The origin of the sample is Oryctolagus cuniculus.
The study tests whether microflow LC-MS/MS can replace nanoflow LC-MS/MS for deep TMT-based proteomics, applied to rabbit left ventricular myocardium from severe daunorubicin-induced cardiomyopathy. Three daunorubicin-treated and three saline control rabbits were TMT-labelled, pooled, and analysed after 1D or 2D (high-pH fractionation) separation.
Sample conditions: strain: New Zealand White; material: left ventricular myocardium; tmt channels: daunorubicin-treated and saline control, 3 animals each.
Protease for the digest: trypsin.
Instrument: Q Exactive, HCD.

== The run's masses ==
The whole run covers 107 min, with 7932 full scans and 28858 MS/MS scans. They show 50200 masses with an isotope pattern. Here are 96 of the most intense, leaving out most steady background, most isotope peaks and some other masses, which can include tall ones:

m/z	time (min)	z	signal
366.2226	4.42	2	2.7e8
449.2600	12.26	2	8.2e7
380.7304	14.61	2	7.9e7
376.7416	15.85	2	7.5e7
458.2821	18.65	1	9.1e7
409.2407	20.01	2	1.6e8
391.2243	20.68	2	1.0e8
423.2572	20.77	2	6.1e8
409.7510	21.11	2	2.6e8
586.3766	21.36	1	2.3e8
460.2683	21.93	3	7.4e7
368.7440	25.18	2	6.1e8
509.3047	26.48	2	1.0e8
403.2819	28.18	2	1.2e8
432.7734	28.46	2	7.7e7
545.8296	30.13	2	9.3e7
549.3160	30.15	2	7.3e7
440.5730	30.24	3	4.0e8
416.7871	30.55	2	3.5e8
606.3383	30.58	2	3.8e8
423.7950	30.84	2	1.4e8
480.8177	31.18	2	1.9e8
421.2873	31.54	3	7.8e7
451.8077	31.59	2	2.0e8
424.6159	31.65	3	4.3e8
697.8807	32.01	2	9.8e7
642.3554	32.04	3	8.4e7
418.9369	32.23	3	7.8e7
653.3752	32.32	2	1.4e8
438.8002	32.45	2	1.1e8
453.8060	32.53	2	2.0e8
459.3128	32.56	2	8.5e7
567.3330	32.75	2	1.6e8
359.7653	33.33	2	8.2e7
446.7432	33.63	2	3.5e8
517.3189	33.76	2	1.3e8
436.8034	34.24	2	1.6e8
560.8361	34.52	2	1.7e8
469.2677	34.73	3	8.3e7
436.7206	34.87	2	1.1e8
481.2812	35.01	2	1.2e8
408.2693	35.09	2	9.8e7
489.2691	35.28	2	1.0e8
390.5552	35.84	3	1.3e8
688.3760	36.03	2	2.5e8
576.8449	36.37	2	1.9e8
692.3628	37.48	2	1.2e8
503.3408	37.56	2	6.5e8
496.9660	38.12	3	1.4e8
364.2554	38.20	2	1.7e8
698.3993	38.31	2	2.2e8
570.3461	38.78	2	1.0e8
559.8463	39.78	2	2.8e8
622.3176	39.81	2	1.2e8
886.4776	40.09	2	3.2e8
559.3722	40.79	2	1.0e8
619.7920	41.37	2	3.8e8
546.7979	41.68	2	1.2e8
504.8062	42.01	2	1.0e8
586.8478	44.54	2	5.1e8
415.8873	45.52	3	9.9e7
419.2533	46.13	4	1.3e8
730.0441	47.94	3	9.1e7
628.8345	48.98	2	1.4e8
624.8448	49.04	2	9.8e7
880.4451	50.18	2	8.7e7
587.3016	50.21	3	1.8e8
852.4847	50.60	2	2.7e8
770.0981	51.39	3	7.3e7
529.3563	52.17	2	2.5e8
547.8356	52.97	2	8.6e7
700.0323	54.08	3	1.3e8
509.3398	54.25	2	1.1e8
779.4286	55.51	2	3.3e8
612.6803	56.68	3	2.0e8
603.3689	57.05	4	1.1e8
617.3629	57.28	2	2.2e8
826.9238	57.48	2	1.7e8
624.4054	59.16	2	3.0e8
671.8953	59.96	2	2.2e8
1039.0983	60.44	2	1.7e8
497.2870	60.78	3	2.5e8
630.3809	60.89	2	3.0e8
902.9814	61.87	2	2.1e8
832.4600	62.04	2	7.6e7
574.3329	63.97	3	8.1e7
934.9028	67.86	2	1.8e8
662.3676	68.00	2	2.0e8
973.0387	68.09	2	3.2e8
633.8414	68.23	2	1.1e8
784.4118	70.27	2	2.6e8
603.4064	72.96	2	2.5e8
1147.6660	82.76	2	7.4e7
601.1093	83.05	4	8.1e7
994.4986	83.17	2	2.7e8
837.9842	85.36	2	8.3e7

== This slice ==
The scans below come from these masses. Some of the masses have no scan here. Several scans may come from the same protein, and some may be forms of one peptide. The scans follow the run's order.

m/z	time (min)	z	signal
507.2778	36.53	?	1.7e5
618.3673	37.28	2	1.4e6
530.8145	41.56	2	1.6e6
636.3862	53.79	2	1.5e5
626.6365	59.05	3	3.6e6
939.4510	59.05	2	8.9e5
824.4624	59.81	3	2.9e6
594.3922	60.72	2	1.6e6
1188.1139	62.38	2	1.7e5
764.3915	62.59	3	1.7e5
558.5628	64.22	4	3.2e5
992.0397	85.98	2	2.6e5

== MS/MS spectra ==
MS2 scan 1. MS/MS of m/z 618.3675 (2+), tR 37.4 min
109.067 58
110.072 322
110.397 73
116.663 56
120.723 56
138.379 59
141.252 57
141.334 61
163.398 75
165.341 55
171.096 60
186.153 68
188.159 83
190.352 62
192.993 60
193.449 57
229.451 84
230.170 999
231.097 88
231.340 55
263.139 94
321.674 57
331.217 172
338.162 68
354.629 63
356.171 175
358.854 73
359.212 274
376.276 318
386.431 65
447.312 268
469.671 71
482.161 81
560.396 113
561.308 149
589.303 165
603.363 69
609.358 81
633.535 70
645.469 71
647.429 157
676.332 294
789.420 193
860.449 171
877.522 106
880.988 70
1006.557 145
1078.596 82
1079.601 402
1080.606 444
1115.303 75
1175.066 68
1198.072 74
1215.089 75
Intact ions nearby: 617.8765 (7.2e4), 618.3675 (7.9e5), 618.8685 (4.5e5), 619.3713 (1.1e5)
Candidate: (+229.16)-ETESLAK(+229.16) [highly likely]
From: Antiviral innate immune response receptor RIG-I (RIGI, G1SMD2)
Annotation: y1 376.276; y2 447.312; y3 560.396; y4 647.429; y6 877.522; b1 359.212; b3 589.303; b4 676.332; b5 789.420; b6 860.449; a1 331.217; a3 561.308; parent-H2O^2 609.358; whole tag 230.170

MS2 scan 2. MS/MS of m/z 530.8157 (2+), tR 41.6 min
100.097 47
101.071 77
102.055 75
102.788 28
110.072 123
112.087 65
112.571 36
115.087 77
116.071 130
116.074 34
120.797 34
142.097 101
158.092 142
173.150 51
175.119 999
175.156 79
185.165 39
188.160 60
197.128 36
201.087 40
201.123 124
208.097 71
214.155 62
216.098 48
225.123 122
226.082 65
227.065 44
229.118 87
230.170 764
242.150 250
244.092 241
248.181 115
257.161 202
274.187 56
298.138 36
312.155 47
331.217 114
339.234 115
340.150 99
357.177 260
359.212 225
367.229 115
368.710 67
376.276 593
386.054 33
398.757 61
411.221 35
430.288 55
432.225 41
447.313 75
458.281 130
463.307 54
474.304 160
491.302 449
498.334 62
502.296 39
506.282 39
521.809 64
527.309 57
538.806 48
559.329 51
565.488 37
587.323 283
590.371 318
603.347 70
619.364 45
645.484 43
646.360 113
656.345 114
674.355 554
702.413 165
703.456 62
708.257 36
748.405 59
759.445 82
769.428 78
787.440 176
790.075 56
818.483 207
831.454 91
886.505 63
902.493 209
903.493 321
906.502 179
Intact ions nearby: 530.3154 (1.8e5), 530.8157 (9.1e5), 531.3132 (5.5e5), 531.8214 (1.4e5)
Candidate: (+229.16)-EVESIVR [highly likely]
From: Iron-sulfur cluster co-chaperone protein HscB (HSCB, G1T125)
Annotation: y1 175.119; y2 274.187; y4 474.304; y5 603.347; y6 702.413; b1 359.212; b2 458.281; b3 587.323; b4 674.355; b5 787.440; b6 886.505; y1-NH3 158.092; y2-NH3 257.161; b4-H2O 656.345; b5-H2O 769.428; a1 331.217; a2 430.288; a3 559.329; a4 646.360; a5 759.445; parent-H2O^2 521.809; Imm-E 102.055; Imm-R-NH3 112.087; whole tag 230.170

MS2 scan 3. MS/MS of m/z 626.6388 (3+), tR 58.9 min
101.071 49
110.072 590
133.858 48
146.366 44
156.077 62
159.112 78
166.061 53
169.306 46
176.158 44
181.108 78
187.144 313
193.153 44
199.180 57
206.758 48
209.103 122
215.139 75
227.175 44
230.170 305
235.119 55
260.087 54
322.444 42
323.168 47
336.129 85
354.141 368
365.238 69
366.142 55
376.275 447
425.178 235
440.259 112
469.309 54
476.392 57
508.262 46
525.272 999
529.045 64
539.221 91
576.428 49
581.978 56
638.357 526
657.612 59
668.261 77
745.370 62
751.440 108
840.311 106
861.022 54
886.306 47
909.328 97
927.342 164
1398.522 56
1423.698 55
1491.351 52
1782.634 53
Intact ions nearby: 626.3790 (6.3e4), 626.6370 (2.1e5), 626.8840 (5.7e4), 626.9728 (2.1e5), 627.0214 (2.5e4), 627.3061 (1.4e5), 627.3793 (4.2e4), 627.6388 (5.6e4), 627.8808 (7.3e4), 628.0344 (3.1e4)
Candidate: SEHANEGDSVTLLC(+45.99)K(+229.16) [almost certain]
From: Basigin (BSG, Q28740)
Annotation: y1 376.275; y2 525.272; y3 638.357; y4 751.440; b3 354.141; b4 425.178; b5 539.221; b6 668.261; b8 840.311; b9 927.342; b3-H2O 336.129; b9-H2O 909.328; internal HA-CO 181.108; internal TL-CO 187.144; internal LL-CO 199.180; internal HA 209.103; internal TL 215.139; internal LL 227.175; internal GDS 260.087; Imm-H 110.072; whole tag 230.170

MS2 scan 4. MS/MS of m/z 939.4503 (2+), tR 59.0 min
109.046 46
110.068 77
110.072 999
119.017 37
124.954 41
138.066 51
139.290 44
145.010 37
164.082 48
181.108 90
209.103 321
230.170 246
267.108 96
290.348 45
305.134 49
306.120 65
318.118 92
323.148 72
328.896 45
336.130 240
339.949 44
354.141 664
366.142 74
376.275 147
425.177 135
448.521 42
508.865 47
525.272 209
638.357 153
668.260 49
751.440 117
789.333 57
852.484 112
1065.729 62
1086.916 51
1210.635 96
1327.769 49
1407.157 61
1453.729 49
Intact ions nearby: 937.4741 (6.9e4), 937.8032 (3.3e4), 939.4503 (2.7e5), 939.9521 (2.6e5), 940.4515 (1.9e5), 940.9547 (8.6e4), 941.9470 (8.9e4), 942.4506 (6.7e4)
The same neutral mass as scan 3, at another charge and at about the same time. The peaks in common include scan 3's b3, b4, b6, y1, y2, y3 and y4.
Candidate: SEHANEGDSVTLLC(+45.99)K(+229.16) [almost certain]
From: Basigin (BSG, Q28740)
Annotation: y1 376.275; y2 525.272; y3 638.357; y4 751.440; y5 852.484; y9 1210.635; y11 1453.729; b3 354.141; b4 425.177; b6 668.260; b3-H2O 336.130; internal HA-CO 181.108; internal HA 209.103; internal EH 267.108; internal HAN 323.148; Imm-H 110.072; whole tag 230.170

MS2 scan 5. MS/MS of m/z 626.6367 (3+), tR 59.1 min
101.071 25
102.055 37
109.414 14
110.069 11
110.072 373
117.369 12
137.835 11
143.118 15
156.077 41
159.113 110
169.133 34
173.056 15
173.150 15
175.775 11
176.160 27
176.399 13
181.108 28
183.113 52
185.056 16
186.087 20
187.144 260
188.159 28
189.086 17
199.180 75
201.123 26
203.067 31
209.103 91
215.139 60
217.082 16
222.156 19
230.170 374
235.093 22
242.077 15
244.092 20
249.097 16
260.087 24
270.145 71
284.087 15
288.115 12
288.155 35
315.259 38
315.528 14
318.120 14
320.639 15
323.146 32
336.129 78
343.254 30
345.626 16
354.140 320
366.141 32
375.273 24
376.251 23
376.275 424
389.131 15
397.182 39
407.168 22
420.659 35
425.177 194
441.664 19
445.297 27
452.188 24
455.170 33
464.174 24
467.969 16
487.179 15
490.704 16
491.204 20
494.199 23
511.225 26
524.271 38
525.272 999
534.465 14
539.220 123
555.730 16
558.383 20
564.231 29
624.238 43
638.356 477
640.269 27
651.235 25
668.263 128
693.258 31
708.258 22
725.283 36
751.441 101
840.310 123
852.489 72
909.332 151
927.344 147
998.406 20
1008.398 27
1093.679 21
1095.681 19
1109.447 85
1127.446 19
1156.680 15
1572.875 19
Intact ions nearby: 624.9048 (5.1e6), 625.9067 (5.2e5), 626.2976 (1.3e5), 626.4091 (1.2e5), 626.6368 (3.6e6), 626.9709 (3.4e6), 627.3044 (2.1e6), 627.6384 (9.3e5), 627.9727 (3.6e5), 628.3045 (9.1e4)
The same neutral mass as scan 4, in a different charge state and at about the same time. Recurring here: that scan's b3, b4, b6, y1, y2, y3, y4 and y5.
Candidate: SEHANEGDSVTLLC(+45.99)K(+229.16) [almost certain]
From: Basigin (BSG, Q28740)
Annotation: y1 376.275; y2 525.272; y3 638.356; y4 751.441; y5 852.489; b2 217.082; b3 354.140; b4 425.177; b5 539.220; b6 668.263; b7 725.283; b8 840.310; b8^2 420.659; b9 927.344; b9^2 464.174; b11^2 564.231; b3-H2O 336.129; b4-H2O 407.168; b6-NH3 651.235; b7-NH3 708.258; b9-H2O 909.332; b9-H2O^2 455.170; b10-H2O 1008.398; b11-H2O 1109.447; a2 189.086; a4 397.182; a5 511.225; a6 640.269; internal GD 173.056; internal HA-CO 181.108; internal VT-H2O 183.113; internal DS-H2O 185.056; internal AN 186.087; internal TL-CO 187.144; internal VT 201.123; internal DS 203.067; internal HA 209.103; internal TL 215.139; internal GDS-H2O 242.077; internal NE 244.092; internal GDS 260.087; internal SVT-H2O 270.145; internal SVT 288.155; internal HAN 323.146; internal EGDS 389.131; internal EHAN 452.188; Imm-E 102.055; Imm-H 110.072; whole tag 230.170

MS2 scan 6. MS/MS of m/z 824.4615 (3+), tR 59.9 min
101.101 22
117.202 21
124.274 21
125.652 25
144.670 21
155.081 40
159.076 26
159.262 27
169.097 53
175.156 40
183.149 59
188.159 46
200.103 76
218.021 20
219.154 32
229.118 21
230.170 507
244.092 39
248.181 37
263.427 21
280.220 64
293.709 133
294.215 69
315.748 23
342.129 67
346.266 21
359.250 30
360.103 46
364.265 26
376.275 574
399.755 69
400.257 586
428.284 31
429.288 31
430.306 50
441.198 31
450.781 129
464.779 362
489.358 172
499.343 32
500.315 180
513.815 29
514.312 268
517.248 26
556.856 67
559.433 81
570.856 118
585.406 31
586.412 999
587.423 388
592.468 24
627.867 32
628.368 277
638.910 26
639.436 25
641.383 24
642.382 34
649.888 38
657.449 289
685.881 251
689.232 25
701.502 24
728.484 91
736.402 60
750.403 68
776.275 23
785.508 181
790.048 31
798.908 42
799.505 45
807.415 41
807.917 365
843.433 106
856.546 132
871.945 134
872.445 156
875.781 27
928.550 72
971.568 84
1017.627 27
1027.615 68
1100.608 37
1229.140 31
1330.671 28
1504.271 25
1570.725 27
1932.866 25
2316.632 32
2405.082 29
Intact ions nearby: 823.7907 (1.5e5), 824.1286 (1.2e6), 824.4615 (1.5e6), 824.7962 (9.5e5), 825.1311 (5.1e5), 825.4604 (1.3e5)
Candidate: (+229.16)-K(+229.16)PDEVLDDEDAGAAPLK(+229.16) isolated at M+1 [almost certain]
From: Basigin (BSG, Q28740)
Annotation: y1 376.275; y2 489.358; y3 586.412; y3^2 293.709; y4 657.449; y5 728.484; y6 785.508; y7 856.546; y8 971.568; y9 1100.608; y11 1330.671; b1 587.423; b1^2 294.215; b3 799.505; b3^2 400.257; b4 928.550; b4^2 464.779; b5 1027.615; b5^2 514.312; b6^2 570.856; b7^2 628.368; b8^2 685.881; b9^2 750.403; b10^2 807.917; b11^2 843.433; b12^2 871.945; y1-NH3 359.250; y4-H2O 639.436; b10-H2O^2 798.908; a1 559.433; internal AP 169.097; internal AGA 200.103; internal EV 229.118; internal DAG 244.092; internal PDE 342.129; internal DDE 360.103; internal PDEV 441.198; whole tag 230.170; b12^2 13C 872.445

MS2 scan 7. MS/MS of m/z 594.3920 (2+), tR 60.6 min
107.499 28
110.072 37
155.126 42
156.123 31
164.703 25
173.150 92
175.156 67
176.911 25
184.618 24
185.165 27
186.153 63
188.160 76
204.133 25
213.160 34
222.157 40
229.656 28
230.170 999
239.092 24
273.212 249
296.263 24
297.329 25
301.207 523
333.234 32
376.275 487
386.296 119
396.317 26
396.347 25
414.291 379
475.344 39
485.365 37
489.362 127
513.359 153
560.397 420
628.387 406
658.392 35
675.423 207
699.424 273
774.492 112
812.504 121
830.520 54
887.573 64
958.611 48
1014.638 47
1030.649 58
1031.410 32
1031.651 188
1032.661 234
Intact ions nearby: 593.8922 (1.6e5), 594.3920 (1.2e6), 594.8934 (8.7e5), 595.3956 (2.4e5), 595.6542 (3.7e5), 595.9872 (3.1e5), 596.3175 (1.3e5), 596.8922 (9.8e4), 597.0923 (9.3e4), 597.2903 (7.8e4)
Candidate: (+229.16)-ALVDAIK(+229.16) [almost certain]
From: Antiviral innate immune response receptor RIG-I (RIGI, G1SMD2)
Annotation: y1 376.275; y2 489.362; y3 560.397; y4 675.423; y5 774.492; y6 887.573; b1 301.207; b2 414.291; b3 513.359; b4 628.387; b5 699.424; b6 812.504; y4-NH3 658.392; a1 273.212; a2 386.296; a3 485.365; internal LV-CO 185.165; internal LV 213.160; whole tag 230.170

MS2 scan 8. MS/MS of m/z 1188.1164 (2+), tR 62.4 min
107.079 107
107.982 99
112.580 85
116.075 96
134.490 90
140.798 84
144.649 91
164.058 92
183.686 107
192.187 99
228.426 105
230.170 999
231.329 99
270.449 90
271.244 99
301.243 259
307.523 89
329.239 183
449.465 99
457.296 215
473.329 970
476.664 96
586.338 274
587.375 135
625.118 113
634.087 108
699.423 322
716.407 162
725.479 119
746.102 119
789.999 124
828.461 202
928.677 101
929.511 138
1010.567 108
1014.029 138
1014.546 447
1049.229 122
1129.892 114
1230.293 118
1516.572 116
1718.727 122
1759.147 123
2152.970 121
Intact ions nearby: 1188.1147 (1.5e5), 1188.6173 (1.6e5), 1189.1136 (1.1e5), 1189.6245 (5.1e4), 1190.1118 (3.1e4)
Candidate: (+229.16)-VQELETVSMDPSNENPK(+229.16) [almost certain]
From: Antiviral innate immune response receptor RIG-I (RIGI, G1SMD2)
Annotation: y2 473.329; y3 587.375; y4 716.407; y7 1014.546; b1 329.239; b2 457.296; b3 586.338; b4 699.423; b5 828.461; b6 929.511; b7-H2O 1010.567; a1 301.243; whole tag 230.170

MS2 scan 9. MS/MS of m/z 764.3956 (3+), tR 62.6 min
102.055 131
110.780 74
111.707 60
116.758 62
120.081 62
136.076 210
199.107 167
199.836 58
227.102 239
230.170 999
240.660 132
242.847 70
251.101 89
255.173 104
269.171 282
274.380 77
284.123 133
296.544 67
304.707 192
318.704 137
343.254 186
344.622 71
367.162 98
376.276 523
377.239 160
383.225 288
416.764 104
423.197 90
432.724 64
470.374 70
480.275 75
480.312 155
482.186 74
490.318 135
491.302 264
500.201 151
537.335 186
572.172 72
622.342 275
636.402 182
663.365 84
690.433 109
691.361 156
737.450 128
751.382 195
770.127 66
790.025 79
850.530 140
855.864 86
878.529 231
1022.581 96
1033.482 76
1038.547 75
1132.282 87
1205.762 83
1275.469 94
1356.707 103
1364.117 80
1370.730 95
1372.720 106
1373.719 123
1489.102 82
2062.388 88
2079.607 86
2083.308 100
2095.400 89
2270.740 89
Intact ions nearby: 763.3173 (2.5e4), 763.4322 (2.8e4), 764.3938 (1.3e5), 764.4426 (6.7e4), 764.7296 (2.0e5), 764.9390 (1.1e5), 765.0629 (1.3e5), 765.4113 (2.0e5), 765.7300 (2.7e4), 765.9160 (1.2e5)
Candidate: (+229.16)-LHGVEIPEGTDYEMDK(+229.16) [almost certain]
From: Iron-sulfur cluster co-chaperone protein HscB (HSCB, G1T125)
Annotation: y1 376.276; y2 491.302; y3 622.342; y4 751.382; b1 343.254; b2 480.312; b2^2 240.660; b3 537.335; b3^2 269.171; b4 636.402; b4^2 318.704; b5^2 383.225; b6 878.529; a6 850.530; internal PEG 284.123; internal HGVE 423.197; internal PEGTD 500.201; Imm-E 102.055; Imm-Y 136.076; whole tag 230.170

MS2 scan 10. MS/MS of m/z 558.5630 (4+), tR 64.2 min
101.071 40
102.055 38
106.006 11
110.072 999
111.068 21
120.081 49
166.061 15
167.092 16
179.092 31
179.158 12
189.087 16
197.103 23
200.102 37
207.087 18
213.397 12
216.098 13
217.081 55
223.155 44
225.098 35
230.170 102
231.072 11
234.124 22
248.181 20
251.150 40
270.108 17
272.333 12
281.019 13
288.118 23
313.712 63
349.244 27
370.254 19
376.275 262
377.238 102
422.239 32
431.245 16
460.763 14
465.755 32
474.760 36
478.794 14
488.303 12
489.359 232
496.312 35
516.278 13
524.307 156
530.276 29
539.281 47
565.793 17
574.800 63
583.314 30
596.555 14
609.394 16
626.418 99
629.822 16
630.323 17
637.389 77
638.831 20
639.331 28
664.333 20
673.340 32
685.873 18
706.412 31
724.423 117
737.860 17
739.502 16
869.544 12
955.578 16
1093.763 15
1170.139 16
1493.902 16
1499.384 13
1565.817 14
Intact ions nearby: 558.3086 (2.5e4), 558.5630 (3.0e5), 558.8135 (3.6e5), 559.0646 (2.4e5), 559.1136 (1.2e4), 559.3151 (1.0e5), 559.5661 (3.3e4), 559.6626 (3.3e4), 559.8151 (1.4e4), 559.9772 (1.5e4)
Candidate: (+229.16)-FFISHSEAQSELHIK(+229.16) [almost certain]
From: Basigin (BSG, Q28740)
Annotation: y1 376.275; y2 489.359; y3 626.418; y3^2 313.712; y4 739.502; y4^2 370.254; y6 955.578; y10^2 685.873; b1 377.238; b2 524.307; b3 637.389; b4 724.423; b5^2 431.245; b6^2 474.760; b7^2 539.281; b8^2 574.800; b9^2 638.831; b4-H2O 706.412; b5-H2O^2 422.239; b6-H2O^2 465.755; b7-H2O^2 530.276; b8-H2O^2 565.793; b9-H2O^2 629.822; b10-H2O^2 673.340; b11-H2O^2 737.860; a1 349.244; a2 496.312; a3 609.394; internal SE-CO 189.087; internal SH-CO 197.103; internal AQ 200.102; internal SH-H2O 207.087; internal QS 216.098; internal SE 217.081; internal LH-CO 223.155; internal SH 225.098; internal LH 251.150; internal SEA-H2O 270.108; internal SEA 288.118; Imm-Q 101.071; Imm-E 102.055; Imm-H 110.072; Imm-F 120.081; whole tag 230.170; b9-H2O^2 13C 630.323; b9^2 13C 639.331

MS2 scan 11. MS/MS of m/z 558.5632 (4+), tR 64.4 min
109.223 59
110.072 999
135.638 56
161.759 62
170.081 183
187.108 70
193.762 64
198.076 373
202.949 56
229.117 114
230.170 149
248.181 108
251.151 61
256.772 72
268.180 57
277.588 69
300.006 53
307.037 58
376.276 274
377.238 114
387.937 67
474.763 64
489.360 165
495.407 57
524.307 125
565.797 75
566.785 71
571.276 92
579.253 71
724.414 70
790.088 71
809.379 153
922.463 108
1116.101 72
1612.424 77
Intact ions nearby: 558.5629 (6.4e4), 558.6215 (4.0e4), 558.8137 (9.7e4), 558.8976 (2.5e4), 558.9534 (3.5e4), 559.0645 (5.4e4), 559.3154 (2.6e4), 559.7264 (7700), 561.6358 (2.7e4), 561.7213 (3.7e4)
Same precursor as scan 10 and at about the same time. The peaks in common include that scan's b1, b2, b4, b6^2, y1 and y2.
Candidate: (+229.16)-FFISHSEAQSELHIK(+229.16) [highly likely]
From: Basigin (BSG, Q28740)
Annotation: y1 376.276; y2 489.360; b1 377.238; b2 524.307; b4 724.414; b6^2 474.763; b8-H2O^2 565.797; internal LH 251.151; Imm-H 110.072; whole tag 230.170

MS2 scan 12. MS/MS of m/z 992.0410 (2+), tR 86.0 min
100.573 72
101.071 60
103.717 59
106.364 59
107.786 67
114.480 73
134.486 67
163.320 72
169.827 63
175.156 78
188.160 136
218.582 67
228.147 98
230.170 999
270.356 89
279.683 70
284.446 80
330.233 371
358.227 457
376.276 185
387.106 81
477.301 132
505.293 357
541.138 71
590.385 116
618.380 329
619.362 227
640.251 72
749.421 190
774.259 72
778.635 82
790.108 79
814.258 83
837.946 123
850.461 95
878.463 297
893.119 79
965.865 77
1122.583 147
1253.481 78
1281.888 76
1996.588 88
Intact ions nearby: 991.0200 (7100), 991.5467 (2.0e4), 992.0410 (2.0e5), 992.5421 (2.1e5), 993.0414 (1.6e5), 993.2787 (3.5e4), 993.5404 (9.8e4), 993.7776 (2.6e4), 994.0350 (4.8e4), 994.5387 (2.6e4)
Candidate: (+229.16)-QFLMEIMEINEK(+229.16) [almost certain]
From: Iron-sulfur cluster co-chaperone protein HscB (HSCB, G1T125)
Annotation: y1 376.276; y3 619.362; b1 358.227; b2 505.293; b3 618.380; b4 749.421; b5 878.463; b7 1122.583; a1 330.233; a2 477.301; a3 590.385; Imm-Q 101.071; whole tag 230.170

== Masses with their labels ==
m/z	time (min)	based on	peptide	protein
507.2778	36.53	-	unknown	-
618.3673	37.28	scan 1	(+229.16)-ETESLAK(+229.16)	RIGI
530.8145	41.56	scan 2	(+229.16)-EVESIVR	HSCB
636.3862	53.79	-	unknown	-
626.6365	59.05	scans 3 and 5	SEHANEGDSVTLLC(+45.99)K(+229.16)	BSG
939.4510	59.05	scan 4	SEHANEGDSVTLLC(+45.99)K(+229.16)	BSG
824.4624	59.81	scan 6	(+229.16)-K(+229.16)PDEVLDDEDAGAAPLK(+229.16) isolated at M+1	BSG
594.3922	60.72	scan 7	(+229.16)-ALVDAIK(+229.16)	RIGI
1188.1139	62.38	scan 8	(+229.16)-VQELETVSMDPSNENPK(+229.16)	RIGI
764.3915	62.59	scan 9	(+229.16)-LHGVEIPEGTDYEMDK(+229.16)	HSCB
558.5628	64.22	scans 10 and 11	(+229.16)-FFISHSEAQSELHIK(+229.16)	BSG
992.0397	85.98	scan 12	(+229.16)-QFLMEIMEINEK(+229.16)	HSCB

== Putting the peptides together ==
- Scans 1, 7 and 8: 3 peptides of Antiviral innate immune response receptor RIG-I (RIGI, G1SMD2). These scans cover residues 482-488, 595-611 and 639-645 of its 926 residues.
- Scans 2, 9 and 12: 3 peptides of Iron-sulfur cluster co-chaperone protein HscB (HSCB, G1T125). These scans cover residues 144-171 and 183-189 of its 235 residues.
- Scans 3, 4, 5, 6, 10 and 11: 3 peptides of Basigin (BSG, Q28740). These scans cover residues 113-127, 158-172 and 234-250 of its 270 residues.